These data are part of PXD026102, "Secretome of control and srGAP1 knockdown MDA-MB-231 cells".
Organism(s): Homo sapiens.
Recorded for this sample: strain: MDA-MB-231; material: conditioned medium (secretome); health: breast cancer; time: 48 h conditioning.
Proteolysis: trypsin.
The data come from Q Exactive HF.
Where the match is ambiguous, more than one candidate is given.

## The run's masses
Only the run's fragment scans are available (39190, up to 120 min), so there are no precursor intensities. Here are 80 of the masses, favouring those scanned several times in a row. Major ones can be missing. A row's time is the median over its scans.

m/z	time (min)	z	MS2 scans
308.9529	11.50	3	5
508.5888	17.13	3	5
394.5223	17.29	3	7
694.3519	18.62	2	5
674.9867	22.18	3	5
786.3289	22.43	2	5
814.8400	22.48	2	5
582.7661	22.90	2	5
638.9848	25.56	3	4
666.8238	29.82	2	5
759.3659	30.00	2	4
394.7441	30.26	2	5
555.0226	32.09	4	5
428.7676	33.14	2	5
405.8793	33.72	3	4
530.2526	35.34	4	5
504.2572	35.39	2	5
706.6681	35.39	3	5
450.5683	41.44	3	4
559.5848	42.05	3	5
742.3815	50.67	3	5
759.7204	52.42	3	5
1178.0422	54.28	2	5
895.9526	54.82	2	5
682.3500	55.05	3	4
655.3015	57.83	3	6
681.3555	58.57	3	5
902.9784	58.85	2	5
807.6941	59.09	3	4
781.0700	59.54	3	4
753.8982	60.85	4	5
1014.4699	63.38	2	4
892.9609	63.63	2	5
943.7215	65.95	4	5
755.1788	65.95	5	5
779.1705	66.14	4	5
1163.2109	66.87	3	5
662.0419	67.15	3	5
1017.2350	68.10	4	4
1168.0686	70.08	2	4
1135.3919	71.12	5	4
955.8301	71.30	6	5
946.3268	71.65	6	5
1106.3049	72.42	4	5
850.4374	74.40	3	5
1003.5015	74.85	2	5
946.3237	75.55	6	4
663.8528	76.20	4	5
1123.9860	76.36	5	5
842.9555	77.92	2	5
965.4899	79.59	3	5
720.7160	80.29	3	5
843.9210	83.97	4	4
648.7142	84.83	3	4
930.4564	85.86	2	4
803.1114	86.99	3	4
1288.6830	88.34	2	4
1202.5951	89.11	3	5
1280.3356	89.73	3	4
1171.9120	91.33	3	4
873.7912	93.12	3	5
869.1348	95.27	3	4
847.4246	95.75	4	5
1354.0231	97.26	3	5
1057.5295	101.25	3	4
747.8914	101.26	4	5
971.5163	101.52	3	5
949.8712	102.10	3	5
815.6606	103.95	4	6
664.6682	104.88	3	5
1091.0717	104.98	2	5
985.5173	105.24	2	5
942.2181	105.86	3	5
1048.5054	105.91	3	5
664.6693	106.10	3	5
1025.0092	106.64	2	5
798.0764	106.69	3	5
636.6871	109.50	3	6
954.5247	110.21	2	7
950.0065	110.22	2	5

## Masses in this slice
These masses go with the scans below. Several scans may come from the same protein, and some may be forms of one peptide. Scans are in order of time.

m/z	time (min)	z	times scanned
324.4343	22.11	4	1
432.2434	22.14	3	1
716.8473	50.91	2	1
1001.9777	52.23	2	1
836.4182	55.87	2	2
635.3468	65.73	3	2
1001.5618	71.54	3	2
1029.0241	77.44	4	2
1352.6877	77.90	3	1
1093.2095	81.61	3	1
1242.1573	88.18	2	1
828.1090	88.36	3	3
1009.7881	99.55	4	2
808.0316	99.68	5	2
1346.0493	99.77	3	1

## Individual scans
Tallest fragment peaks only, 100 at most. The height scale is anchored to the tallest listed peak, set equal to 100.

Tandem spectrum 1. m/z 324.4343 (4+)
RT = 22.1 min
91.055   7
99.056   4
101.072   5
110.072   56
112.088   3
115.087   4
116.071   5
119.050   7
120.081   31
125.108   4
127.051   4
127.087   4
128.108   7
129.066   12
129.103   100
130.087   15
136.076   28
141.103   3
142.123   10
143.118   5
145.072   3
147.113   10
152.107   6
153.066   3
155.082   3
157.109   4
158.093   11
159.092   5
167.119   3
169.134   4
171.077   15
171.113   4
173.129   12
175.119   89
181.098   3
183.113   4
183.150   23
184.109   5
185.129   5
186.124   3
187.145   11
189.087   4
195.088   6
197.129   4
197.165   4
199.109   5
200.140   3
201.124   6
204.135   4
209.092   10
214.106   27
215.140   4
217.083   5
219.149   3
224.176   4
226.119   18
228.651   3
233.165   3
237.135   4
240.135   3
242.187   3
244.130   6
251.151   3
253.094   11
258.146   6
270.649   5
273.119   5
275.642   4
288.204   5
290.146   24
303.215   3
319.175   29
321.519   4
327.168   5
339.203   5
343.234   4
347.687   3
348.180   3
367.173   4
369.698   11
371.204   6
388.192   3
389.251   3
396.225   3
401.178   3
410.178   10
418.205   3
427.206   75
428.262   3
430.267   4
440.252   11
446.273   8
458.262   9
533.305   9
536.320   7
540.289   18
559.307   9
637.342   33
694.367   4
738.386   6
Peptide call: VTDKLTPIHDR
Match confidence: 99%
Protein: Proteasome subunit beta type-6 (PSMB6, P28072)
What each peak is:
110.072 H immonium
112.088 R-NH3 immonium
157.109 y1-H2O+
158.093 y1-NH3+
171.113 internal-TP-CO
173.129 a2+
175.119 y1+
181.098 internal-TP-H2O
183.113 b2-H2O+
187.145 internal-LT-CO
189.087 internal-TD-CO
197.129 internal-LT-H2O
199.109 internal-TP
201.124 b2+
214.106 y3++
215.140 internal-LT
217.083 internal-TD
242.187 internal-KL
244.130 internal-DK
251.151 internal-IH
253.094 internal-HD
270.649 y4++
273.119 y2-NH3+
290.146 y2+
319.175 y5++
343.234 internal-KLT
369.698 y6++
410.178 y3-NH3+
427.206 y3+
458.262 internal-TDKL
540.289 y4+
637.342 y5+
738.386 y6+

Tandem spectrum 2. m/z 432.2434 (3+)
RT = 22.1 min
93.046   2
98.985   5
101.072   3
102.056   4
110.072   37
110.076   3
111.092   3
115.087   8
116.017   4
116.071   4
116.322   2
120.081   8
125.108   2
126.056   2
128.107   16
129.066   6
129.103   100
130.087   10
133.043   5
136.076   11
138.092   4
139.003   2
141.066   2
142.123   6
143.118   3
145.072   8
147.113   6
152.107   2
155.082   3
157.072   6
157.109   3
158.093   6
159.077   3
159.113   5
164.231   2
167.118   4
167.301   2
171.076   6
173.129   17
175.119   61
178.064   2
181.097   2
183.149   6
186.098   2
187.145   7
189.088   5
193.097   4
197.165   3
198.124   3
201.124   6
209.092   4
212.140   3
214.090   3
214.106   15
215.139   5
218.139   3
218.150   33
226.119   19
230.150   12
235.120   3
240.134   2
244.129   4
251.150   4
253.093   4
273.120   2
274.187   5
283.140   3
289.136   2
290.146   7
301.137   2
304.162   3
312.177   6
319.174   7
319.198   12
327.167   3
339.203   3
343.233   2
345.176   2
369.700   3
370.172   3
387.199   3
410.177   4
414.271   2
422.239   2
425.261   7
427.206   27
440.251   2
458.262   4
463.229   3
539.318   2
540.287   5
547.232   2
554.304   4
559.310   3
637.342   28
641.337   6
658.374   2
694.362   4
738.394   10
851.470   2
Same neutral mass as scan 1, in a different charge state and at about the same time. Recurring here: scan 1's y2+, y3+, y3++, y4+, y5+, y5++, y6+ and y6++.
Peptide call: VTDKLTPIHDR
Match confidence: 99%
Protein: Proteasome subunit beta type-6 (PSMB6, P28072)
What each peak is:
110.072 H immonium
157.109 y1-H2O+
158.093 y1-NH3+
173.129 a2+
175.119 y1+
201.124 b2+
214.106 y3++
273.120 y2-NH3+
290.146 y2+
319.174 y5++
327.167 internal-TDK-H2O
343.233 internal-KLT
345.176 internal-TDK
369.700 y6++
410.177 y3-NH3+
427.206 y3+
458.262 internal-TDKL
463.229 internal-PIHD
539.318 b5-H2O+
540.287 y4+
637.342 y5+
658.374 b6+
738.394 y6+
851.470 y7+

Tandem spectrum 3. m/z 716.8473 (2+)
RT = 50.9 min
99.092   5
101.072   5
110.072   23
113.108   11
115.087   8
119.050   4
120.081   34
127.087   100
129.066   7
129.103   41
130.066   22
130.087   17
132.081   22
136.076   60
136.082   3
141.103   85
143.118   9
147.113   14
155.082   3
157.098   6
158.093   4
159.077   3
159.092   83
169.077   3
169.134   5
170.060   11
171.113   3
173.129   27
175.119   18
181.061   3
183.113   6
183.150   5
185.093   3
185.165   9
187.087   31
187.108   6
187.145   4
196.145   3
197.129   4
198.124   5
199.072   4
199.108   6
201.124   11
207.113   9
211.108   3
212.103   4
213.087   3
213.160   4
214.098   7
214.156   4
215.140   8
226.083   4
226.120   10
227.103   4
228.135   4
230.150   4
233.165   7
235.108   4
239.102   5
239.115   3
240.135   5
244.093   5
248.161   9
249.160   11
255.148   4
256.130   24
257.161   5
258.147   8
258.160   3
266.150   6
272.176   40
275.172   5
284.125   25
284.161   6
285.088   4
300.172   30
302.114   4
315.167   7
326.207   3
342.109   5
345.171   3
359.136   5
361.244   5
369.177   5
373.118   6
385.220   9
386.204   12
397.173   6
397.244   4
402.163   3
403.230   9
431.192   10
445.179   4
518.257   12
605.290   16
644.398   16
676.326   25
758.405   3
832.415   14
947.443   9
Peptide call: LWWDGVASDQQK
Match confidence: 99%
Protein: Epididymis-specific alpha-mannosidase (MAN2B2, Q9Y2E5)
What each peak is:
101.072 Q immonium
129.103 y1-H2O+
130.087 y1-NH3+
147.113 y1+
159.092 W immonium
228.135 internal-GVA
257.161 y2-H2O+
258.147 y2-NH3+
272.176 a2+
275.172 y2+
300.172 b2+
315.167 internal-GVAS
359.136 internal-WDG
385.220 y3-H2O+
386.204 y3-NH3+
402.163 internal-ASDQ
403.230 y3+
518.257 y4+
605.290 y5+
676.326 y6+
832.415 y8+
947.443 y9+

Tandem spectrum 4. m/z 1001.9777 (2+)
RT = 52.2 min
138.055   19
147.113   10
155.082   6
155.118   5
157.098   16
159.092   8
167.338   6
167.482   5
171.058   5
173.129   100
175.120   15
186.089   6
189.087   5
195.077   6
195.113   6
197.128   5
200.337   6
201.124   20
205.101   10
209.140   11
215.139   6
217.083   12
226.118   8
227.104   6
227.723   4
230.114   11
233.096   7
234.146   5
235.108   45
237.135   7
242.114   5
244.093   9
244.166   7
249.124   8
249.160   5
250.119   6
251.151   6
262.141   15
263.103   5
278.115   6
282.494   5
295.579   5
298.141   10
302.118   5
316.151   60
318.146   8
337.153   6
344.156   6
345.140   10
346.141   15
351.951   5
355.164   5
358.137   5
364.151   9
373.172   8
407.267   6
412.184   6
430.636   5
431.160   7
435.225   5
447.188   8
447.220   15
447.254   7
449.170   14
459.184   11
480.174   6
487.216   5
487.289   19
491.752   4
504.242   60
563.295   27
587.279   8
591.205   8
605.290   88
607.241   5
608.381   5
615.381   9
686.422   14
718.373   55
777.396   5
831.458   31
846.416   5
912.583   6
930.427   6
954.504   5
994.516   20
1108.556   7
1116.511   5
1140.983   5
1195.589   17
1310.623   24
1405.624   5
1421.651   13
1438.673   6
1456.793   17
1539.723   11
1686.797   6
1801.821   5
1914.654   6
Peptide call: no confident match

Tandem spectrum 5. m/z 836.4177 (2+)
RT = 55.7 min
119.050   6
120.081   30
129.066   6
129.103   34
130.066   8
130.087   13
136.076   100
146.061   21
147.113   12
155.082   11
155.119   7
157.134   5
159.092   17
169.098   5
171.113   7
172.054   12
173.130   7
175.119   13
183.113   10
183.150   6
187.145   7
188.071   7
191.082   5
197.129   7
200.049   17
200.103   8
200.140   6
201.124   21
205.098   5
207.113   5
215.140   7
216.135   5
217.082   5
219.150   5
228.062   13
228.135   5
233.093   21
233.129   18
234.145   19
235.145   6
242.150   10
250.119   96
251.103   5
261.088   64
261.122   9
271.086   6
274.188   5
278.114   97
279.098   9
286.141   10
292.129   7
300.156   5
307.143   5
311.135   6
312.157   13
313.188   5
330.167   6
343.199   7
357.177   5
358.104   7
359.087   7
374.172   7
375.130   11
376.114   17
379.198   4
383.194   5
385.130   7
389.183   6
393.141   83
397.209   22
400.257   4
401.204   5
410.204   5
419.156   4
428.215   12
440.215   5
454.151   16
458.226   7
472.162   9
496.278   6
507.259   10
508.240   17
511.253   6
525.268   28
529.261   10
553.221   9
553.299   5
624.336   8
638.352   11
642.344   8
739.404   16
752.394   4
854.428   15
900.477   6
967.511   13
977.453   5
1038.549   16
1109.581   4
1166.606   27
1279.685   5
Peptide call: NYDIGAALDTIQYSK
Match confidence: 99%
Protein: Sequestosome-1 (SQSTM1, Q13501)
What each peak is:
129.066 internal-GA
129.103 y1-H2O+
130.087 y1-NH3+
136.076 Y immonium
147.113 y1+
171.113 internal-IG
187.145 internal-TI-CO
197.129 internal-TI-H2O
200.103 internal-GAA
215.140 internal-TI
216.135 y2-H2O+
217.082 internal-DT
233.093 internal-YS-H2O
234.145 y2+
242.150 internal-IQ
250.119 a2+
251.103 internal-YS
261.088 b2-NH3+
278.114 b2+
279.098 internal-YD
286.141 internal-DIG
292.129 internal-QY
300.156 internal-ALD
312.157 internal-LDT-H2O
313.188 internal-IGAA
330.167 internal-LDT
343.199 internal-TIQ
357.177 internal-DIGA
375.130 b3-H2O+
376.114 b3-NH3+
379.198 y3-H2O+
393.141 b3+
397.209 y3+
401.204 internal-ALDT
458.226 internal-DTIQ
507.259 y4-H2O+
508.240 y4-NH3+
525.268 y4+
638.352 y5+
739.404 y6+
854.428 y7+
967.511 y8+
1038.549 y9+
1109.581 y10+
1166.606 y11+
1279.685 y12+

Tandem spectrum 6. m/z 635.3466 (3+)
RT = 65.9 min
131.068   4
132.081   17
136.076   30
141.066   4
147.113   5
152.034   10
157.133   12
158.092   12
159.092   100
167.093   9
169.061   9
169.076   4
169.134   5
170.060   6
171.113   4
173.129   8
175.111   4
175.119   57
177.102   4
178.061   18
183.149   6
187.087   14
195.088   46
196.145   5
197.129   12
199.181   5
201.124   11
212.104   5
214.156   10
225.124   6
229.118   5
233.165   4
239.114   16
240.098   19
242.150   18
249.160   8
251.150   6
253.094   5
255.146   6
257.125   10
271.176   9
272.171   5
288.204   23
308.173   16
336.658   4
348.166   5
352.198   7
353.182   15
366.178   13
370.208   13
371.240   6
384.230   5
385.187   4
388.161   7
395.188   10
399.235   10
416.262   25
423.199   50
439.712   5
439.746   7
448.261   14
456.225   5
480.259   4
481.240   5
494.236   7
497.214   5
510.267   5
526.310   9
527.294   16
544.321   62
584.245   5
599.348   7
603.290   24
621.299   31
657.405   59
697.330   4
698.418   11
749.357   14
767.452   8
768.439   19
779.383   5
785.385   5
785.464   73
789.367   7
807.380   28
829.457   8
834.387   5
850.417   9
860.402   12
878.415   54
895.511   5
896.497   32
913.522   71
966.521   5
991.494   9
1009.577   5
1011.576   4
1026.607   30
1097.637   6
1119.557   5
Peptide call: GHLDPTWALQQLQQLR
Match confidence: 99%
Protein: Epididymis-specific alpha-mannosidase (MAN2B2, Q9Y2E5)
What each peak is:
158.092 y1-NH3+
159.092 W immonium
167.093 a2+
175.119 y1+
195.088 b2+
201.124 internal-LD-CO
212.104 b4++
214.156 internal-LQ-CO
229.118 internal-LD
242.150 internal-LQ
251.150 internal-HL
257.125 internal-QQ
271.176 y2-NH3+
288.204 y2+
308.173 b3+
366.178 internal-HLD
370.208 internal-LQQ
385.187 internal-PTW
395.188 b7-H2O++
399.235 y3-NH3+
416.262 y3+
423.199 b4+
439.712 b8++
456.225 internal-PTWA
526.310 y4-H2O+
527.294 y4-NH3+
544.321 y4+
603.290 b6-H2O+
621.299 b6+
657.405 y5+
768.439 y6-NH3+
779.383 a7+
785.464 y6+
789.367 b7-H2O+
807.380 b7+
850.417 a8+
860.402 b8-H2O+
878.415 b8+
896.497 y7-NH3+
913.522 y7+
991.494 b9+
1009.577 y8-NH3+
1026.607 y8+
1097.637 y9+
1119.557 b10+

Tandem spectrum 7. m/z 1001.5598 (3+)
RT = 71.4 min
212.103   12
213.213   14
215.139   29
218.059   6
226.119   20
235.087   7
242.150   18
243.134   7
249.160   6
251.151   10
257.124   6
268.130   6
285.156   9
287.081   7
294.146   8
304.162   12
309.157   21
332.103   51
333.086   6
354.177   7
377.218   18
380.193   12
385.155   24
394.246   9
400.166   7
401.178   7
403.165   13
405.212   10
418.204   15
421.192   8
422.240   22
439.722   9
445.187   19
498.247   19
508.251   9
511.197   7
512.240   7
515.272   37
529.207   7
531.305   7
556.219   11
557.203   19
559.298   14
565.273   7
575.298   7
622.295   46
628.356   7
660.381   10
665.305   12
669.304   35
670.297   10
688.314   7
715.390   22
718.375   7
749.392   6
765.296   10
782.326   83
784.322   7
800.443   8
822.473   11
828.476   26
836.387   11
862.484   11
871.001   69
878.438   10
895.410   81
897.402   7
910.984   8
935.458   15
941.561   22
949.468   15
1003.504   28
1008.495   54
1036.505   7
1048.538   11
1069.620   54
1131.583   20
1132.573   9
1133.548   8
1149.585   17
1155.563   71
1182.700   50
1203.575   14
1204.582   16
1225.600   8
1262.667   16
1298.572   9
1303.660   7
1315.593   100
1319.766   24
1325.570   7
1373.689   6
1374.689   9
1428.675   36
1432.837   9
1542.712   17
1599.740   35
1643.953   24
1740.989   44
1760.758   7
Peptide call: LPGPQQQEAVTLPPNLHLQILSIPGWR
Match confidence: 99%
Protein: Epididymis-specific alpha-mannosidase (MAN2B2, Q9Y2E5)
What each peak is:
309.157 internal-PPN
354.177 internal-PQQ
380.193 internal-PGPQ
422.240 internal-LPPN
498.247 y4-NH3+
508.251 internal-PGPQQ
515.272 y4+
559.298 internal-PPNLH
628.356 y5+
660.381 y11++
715.390 y6+
749.392 b7+
822.473 y14++
828.476 y7+
862.484 y15-NH3++
871.001 y15++
878.438 b8+
910.984 b17++
941.561 y8+
949.468 b9+
1048.538 b10+
1069.620 y9+
1131.583 b11-H2O+
1132.573 b11-NH3+
1149.585 b11+
1182.700 y10+
1262.667 b12+
1319.766 y11+
1432.837 y12+
1643.953 y14+
1740.989 y15+

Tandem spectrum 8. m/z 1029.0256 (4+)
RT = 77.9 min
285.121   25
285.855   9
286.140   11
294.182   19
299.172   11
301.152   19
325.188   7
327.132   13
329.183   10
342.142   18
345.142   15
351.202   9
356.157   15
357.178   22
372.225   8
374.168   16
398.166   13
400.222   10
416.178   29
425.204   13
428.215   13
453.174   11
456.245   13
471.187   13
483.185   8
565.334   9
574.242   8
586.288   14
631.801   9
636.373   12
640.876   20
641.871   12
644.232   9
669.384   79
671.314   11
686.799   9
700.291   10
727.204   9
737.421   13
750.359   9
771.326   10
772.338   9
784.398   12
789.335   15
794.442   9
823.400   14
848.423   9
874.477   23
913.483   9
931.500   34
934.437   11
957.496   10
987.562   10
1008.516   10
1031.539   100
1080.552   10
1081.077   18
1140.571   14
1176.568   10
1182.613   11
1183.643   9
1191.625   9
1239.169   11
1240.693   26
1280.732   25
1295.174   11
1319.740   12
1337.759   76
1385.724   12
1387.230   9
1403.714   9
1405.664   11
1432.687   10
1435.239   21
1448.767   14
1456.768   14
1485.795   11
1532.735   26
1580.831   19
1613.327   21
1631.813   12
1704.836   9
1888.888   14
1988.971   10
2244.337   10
Peptide call: SGSAADTQAVADAVTYQLGFHSIELNEPPLVH[+57.0215]TAASLFK
Match confidence: 40%
Other candidates: anything else (prob. 60%)
Protein: Proteasome subunit beta type-6 (PSMB6, P28072), if the peptide is right
What each peak is:
285.121 b4-H2O+
286.140 internal-VAD
294.182 y2+
299.172 internal-QAV
301.152 internal-TQA
327.132 internal-DTQ-H2O
345.142 internal-DTQ
356.157 b5-H2O+
357.178 internal-ELN
374.168 b5+
400.222 internal-TQAV
416.178 internal-ADTQ
471.187 b6-H2O+
565.334 y5+
636.373 y6+
669.384 y12++
700.291 b8-H2O+
737.421 y7+
771.326 b9-H2O+
789.335 b9+
913.483 y8-H2O+
931.500 y8+
1182.613 y21++
1239.169 y22++
1240.693 y11+
1319.740 y12-H2O+
1337.759 y12+
1435.239 y25++
1448.767 y13-H2O+
1580.831 y14+
1613.327 y29++

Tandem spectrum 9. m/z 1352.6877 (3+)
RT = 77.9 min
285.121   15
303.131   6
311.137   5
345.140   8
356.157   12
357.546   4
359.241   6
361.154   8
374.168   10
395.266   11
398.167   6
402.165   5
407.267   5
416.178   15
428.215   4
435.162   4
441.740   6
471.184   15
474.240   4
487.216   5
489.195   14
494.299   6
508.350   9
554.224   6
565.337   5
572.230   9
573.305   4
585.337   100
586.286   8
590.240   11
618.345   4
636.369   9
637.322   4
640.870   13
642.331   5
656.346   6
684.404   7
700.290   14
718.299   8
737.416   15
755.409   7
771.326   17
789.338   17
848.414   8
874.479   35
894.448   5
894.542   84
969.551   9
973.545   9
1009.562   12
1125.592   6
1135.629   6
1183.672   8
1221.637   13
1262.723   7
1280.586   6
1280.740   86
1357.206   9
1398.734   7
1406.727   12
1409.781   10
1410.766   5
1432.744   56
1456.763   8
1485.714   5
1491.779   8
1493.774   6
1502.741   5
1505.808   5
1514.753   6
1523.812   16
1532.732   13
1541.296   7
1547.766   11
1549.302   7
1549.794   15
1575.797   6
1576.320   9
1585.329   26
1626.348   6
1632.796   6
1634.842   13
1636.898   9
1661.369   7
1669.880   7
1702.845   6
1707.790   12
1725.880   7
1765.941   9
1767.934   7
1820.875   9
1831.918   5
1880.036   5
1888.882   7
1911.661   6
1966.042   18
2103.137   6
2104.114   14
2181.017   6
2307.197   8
Peptide call: SGSAADTQAVADAVTYQLGFHSIELNEPPLVHTAASLFK
Match confidence: 99%
Protein: Proteasome subunit beta type-6 (PSMB6, P28072)
What each peak is:
285.121 b4-H2O+
303.131 b4+
345.140 internal-DTQ
356.157 b5-H2O+
374.168 b5+
407.267 y3+
416.178 internal-ADTQ
471.184 b6-H2O+
489.195 b6+
494.299 y4+
565.337 y5+
572.230 b7-H2O+
590.240 b7+
636.369 y6+
640.870 y12++
700.290 b8-H2O+
718.299 b8+
737.416 y7+
771.326 b9-H2O+
789.338 b9+
874.479 y8+
973.545 y9+
1125.592 y20++
1183.672 y11+
1262.723 y12-H2O+
1280.740 y12+
1406.727 y25++
1409.781 y13+
1485.714 b29++
1491.779 y27++
1505.808 y14-H2O+
1523.812 y14+
1549.302 y28++
1549.794 y28++ iso1
1575.797 y29-H2O++
1576.320 y29-NH3++
1636.898 y15+
1661.369 y31-NH3++
1669.880 y31++
1765.941 y16+
1966.042 y18+
2103.137 y19+
2307.197 y21+

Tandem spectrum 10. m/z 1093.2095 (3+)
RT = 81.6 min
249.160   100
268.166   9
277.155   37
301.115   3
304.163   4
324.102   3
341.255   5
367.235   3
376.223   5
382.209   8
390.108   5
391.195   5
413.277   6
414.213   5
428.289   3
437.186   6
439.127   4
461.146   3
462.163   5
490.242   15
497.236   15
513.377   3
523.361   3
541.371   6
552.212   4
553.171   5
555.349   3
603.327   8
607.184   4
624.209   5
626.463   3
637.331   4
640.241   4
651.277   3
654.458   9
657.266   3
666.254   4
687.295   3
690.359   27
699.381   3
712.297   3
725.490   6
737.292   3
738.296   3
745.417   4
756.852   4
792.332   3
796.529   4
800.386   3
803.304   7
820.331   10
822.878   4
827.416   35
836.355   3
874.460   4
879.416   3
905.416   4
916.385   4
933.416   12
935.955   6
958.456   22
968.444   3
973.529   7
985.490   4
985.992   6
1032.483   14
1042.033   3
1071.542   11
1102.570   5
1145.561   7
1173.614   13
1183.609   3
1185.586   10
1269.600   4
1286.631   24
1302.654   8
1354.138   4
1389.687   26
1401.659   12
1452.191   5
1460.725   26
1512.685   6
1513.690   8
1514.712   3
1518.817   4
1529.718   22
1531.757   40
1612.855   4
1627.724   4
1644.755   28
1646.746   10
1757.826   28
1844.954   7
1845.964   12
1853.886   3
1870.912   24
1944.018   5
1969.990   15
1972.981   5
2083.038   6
Peptide call: YLVPVANDC[+57.0215]YIVLLDQDTNLMHSIWER
Match confidence: 99%
Protein: Epididymis-specific alpha-mannosidase (MAN2B2, Q9Y2E5)
What each peak is:
249.160 a2+
268.166 internal-PVA
277.155 b2+
301.115 internal-AND
304.163 y2+
324.102 internal-C[+57.0215]Y
367.235 internal-VPVA
376.223 b3+
382.209 internal-PVAN
390.108 internal-NDC[+57.0215]
414.213 y6++
437.186 internal-C[+57.0215]YI
439.127 internal-DC[+57.0215]Y
461.146 internal-ANDC[+57.0215]
490.242 y3+
497.236 internal-PVAND
552.212 internal-DC[+57.0215]YI
553.171 internal-NDC[+57.0215]Y
603.327 y4+
657.266 internal-PVANDC[+57.0215]
690.359 y5+
756.852 y12-NH3++
822.878 y13++
827.416 y6+
879.416 y14++
935.955 y15++
958.456 y7+
985.490 y16++
985.992 y16++ iso1
1032.483 b9+
1042.033 y17++
1071.542 y8+
1185.586 y9+
1269.600 y10-NH3+
1286.631 y10+
1389.687 b12-H2O+
1401.659 y11+
1512.685 y12-NH3+
1513.690 y12-NH3+ iso1
1529.718 y12+
1627.724 y13-NH3+
1644.755 y13+
1757.826 y14+
1853.886 y15-NH3+
1870.912 y15+
1969.990 y16+
Further peaks fit a co-eluting peptide: KIVSLLAASEAEVEQLLSER, charge 2, m/z 1093.11; its peaks: b3+ 341.255, y3+ 391.195, b4+ 428.289, b5+ 541.371, b6+ 654.458, b7+ 725.490, y6+ 745.417, b8+ 796.529, y7+ 874.460, y8+ 973.529, y9+ 1102.570, y10+ 1173.614, y11+ 1302.654, y13+ 1460.725, y14+ 1531.757, y17+ 1844.954, y18+ 1944.018

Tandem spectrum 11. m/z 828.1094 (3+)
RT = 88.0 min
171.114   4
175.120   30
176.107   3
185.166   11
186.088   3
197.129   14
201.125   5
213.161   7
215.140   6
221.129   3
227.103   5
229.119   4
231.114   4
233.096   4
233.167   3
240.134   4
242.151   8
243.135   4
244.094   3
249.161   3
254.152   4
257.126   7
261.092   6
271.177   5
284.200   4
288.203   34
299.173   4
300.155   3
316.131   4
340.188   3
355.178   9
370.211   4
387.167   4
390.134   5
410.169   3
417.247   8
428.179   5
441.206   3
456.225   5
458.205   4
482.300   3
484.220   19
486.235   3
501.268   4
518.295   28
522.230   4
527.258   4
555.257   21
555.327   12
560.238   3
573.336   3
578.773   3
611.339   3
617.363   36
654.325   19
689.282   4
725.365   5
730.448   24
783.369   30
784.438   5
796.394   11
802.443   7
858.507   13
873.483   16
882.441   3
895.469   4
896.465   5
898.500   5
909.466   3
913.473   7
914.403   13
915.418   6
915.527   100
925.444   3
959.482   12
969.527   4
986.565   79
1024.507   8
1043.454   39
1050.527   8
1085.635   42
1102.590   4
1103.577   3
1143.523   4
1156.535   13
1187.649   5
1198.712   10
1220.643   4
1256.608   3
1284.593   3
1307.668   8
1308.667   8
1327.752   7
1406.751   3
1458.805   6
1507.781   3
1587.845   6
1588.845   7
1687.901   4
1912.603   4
Peptide call: AAVPAWEAVEMEIVAGQLVTEIR
Match confidence: 99%
Protein: Epididymis-specific alpha-mannosidase (MAN2B2, Q9Y2E5)
What each peak is:
171.114 internal-AV
175.120 y1+
185.166 internal-IV-CO
186.088 internal-GQ
197.129 internal-VP
201.125 internal-VT
213.161 internal-IV
215.140 internal-EI-CO
229.119 internal-VE
233.096 internal-EM-CO
242.151 b3+
243.135 internal-EI
257.126 internal-AGQ
261.092 internal-EM
271.177 y2-NH3+
284.200 internal-IVA
288.203 y2+
299.173 internal-GQL
300.155 internal-EAV
316.131 internal-WE
355.178 internal-PAW
370.211 internal-AGQL
387.167 internal-AWE
390.134 internal-EME
417.247 y3+
458.205 internal-AWEA
484.220 internal-PAWE
486.235 internal-WEAV
501.268 y4-NH3+
518.295 y4+
555.257 internal-PAWEA
617.363 y5+
654.325 internal-PAWEAV
725.365 b7+
730.448 y6+
796.394 b8+
858.507 y7+
895.469 b9+
898.500 y8-NH3+
915.527 y8+
986.565 y9+
1024.507 b10+
1085.635 y10+
1198.712 y11+
1256.608 a12+
1284.593 b12+
1327.752 y12+
1458.805 y13+
1587.845 y14+
1588.845 y14+ iso1

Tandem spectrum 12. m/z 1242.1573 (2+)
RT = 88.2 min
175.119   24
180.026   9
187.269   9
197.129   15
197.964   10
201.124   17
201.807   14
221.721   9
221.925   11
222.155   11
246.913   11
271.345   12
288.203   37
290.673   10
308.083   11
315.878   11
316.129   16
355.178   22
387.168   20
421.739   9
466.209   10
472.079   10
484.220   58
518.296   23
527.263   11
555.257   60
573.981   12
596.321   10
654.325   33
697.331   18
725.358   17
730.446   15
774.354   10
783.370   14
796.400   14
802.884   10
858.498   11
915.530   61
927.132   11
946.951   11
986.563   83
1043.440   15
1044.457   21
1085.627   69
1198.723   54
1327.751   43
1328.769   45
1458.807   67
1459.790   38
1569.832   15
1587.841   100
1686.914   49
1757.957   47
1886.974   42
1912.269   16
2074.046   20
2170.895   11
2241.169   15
Peptide call: AAVPAWEAVEMEIVAGQLVTEIR isolated at M+1
Match confidence: 99%
Protein: Epididymis-specific alpha-mannosidase (MAN2B2, Q9Y2E5)
What each peak is:
175.119 y1+
197.129 internal-VP
201.124 internal-VT
288.203 y2+
316.129 internal-WE
355.178 internal-PAW
387.168 internal-AWE
484.220 internal-PAWE
518.296 y4+
555.257 internal-PAWEA
596.321 b6+
654.325 internal-PAWEAV
725.358 b7+
730.446 y6+
796.400 b8+
858.498 y7+
915.530 y8+
986.563 y9+
1085.627 y10+
1198.723 y11+
1327.751 y12+
1458.807 y13+
1569.832 y14-H2O+
1587.841 y14+
1686.914 y15+
1757.957 y16+
1886.974 y17+
2241.169 y20+

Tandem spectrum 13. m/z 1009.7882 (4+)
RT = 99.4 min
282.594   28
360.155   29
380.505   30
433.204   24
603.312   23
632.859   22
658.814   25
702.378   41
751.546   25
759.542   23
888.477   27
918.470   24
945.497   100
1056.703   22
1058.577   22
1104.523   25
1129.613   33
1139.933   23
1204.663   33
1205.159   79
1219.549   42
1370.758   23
Peptide call: LYHLYEVGEDPVLSQPVTVNLEAVLQALGSVVAVEER
Match confidence: 90%
Protein: Epididymis-specific alpha-mannosidase (MAN2B2, Q9Y2E5)
What each peak is:
433.204 y3+
603.312 y5+
658.814 b11++
702.378 y6+
888.477 y8+
918.470 b7+
945.497 y9+
1058.577 y10+
1104.523 b9+
1129.613 y11+
1219.549 b10+
1370.758 y13+

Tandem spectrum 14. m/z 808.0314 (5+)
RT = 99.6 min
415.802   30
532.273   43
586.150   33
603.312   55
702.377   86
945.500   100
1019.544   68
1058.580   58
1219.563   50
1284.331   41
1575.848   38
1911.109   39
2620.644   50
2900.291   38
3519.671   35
The same neutral mass as scan 13, in a different charge state and at about the same time. Shared peaks include scan 13's b10+, y5+, y6+, y9+ and y10+.
Peptide call: LYHLYEVGEDPVLSQPVTVNLEAVLQALGSVVAVEER
Match confidence: 60%
Other candidates: anything else (prob. 40%)
Protein: Epididymis-specific alpha-mannosidase (MAN2B2, Q9Y2E5), if the peptide is right
What each peak is:
532.273 y4+
603.312 y5+
702.377 y6+
945.500 y9+
1058.580 y10+
1219.563 b10+

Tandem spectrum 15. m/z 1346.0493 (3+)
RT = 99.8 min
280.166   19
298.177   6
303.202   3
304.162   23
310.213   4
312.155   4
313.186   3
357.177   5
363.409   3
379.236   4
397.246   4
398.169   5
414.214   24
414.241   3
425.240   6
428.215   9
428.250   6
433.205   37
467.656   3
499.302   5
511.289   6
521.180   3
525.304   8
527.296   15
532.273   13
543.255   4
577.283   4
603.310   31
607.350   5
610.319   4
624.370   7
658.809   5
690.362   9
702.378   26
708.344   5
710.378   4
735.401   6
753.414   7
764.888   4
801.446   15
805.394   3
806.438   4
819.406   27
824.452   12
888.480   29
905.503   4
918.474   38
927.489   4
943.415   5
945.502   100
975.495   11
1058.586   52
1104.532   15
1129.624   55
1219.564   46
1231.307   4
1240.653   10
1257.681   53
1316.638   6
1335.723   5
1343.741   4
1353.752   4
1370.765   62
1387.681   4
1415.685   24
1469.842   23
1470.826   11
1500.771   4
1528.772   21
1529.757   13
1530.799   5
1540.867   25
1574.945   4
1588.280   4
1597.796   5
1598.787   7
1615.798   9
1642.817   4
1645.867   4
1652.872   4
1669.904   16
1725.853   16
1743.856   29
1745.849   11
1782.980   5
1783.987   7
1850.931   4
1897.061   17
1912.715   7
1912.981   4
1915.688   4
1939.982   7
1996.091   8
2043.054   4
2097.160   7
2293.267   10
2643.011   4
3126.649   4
Same neutral mass as scan 13, at another charge and at about the same time. The peaks in common include that scan's y3+, y5+, y6+, y8+, y9+, y10+, y11+ and y13+.
Peptide call: LYHLYEVGEDPVLSQPVTVNLEAVLQALGSVVAVEER
Match confidence: 99%
Protein: Epididymis-specific alpha-mannosidase (MAN2B2, Q9Y2E5)
What each peak is:
280.166 internal-PVT-H2O
298.177 internal-PVT
304.162 y2+
310.213 internal-PVL
312.155 internal-DPV
313.186 internal-LQA
357.177 internal-NLE
397.246 internal-PVLS
414.214 b3+
425.240 internal-DPVL
428.215 internal-NLEA
428.250 internal-VLSQ
433.205 y3+
499.302 a4+
511.289 internal-PVTVN
525.304 internal-PVLSQ
527.296 b4+
532.273 y4+
543.255 internal-HLYE
603.310 y5+
624.370 internal-PVTVNL
658.809 b11++
690.362 b5+
702.378 y6+
708.344 b12++
764.888 b13++
801.446 y7+
819.406 b6+
888.480 y8+
918.474 b7+
927.489 y9-H2O+
945.502 y9+
975.495 b8+
1058.586 y10+
1104.532 b9+
1129.624 y11+
1219.564 b10+
1240.653 y12-NH3+
1257.681 y12+
1370.765 y13+
1415.685 b12+
1469.842 y14+
1500.771 a13+
1528.772 b13+
1540.867 y15+
1597.796 b14-H2O+
1598.787 b14-H2O+ iso1
1615.798 b14+
1669.904 y16+
1725.853 b15-H2O+
1743.856 b15+
1939.982 b17+
2097.160 y20+
2293.267 y22+

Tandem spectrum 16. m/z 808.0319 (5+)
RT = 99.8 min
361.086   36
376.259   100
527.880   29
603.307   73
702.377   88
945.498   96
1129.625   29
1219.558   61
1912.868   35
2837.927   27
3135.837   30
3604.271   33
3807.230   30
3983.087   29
The same neutral mass as scan 13, at another charge and at about the same time. Shared peaks include that scan's b10+, y5+, y6+, y9+ and y11+.
Peptide call: LYHLYEVGEDPVLSQPVTVNLEAVLQALGSVVAVEER
Match confidence: 60%
Other candidates: anything else (prob. 40%)
Protein: Epididymis-specific alpha-mannosidase (MAN2B2, Q9Y2E5), if the peptide is right
What each peak is:
603.307 y5+
702.377 y6+
945.498 y9+
1129.625 y11+
1219.558 b10+

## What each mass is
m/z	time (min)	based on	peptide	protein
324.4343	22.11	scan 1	VTDKLTPIHDR	PSMB6
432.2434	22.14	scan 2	VTDKLTPIHDR	PSMB6
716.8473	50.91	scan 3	LWWDGVASDQQK	MAN2B2
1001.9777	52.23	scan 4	unknown	-
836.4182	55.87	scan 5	NYDIGAALDTIQYSK	SQSTM1
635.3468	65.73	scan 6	GHLDPTWALQQLQQLR	MAN2B2
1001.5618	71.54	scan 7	LPGPQQQEAVTLPPNLHLQILSIPGWR	MAN2B2
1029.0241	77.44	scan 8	SGSAADTQAVADAVTYQLGFHSIELNEPPLVH[+57.0215]TAASLFK (only a guess)	PSMB6, if the peptide is right
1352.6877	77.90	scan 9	SGSAADTQAVADAVTYQLGFHSIELNEPPLVHTAASLFK	PSMB6
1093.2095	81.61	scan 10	YLVPVANDC[+57.0215]YIVLLDQDTNLMHSIWER	MAN2B2
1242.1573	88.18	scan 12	AAVPAWEAVEMEIVAGQLVTEIR isolated at M+1	MAN2B2
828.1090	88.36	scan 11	AAVPAWEAVEMEIVAGQLVTEIR	MAN2B2
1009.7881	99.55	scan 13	LYHLYEVGEDPVLSQPVTVNLEAVLQALGSVVAVEER	MAN2B2
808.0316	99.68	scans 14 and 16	LYHLYEVGEDPVLSQPVTVNLEAVLQALGSVVAVEER (uncertain)	MAN2B2, if the peptide is right
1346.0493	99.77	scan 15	LYHLYEVGEDPVLSQPVTVNLEAVLQALGSVVAVEER	MAN2B2

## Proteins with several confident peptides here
- Scans 1, 2 and 9: 2 peptides of Proteasome subunit beta type-6 (PSMB6, P28072). These scans cover residues 64-74 and 80-118 of its 239 residues. Scan 8 may belong here too.
- Scans 3, 6, 7, 10, 11, 12, 13 and 15: 6 peptides of Epididymis-specific alpha-mannosidase (MAN2B2, Q9Y2E5). These scans cover residues 82-93, 396-411, 579-605, 642-664, 860-886 and 917-953 of its 1009 residues. Scans 14 and 16 may belong here too.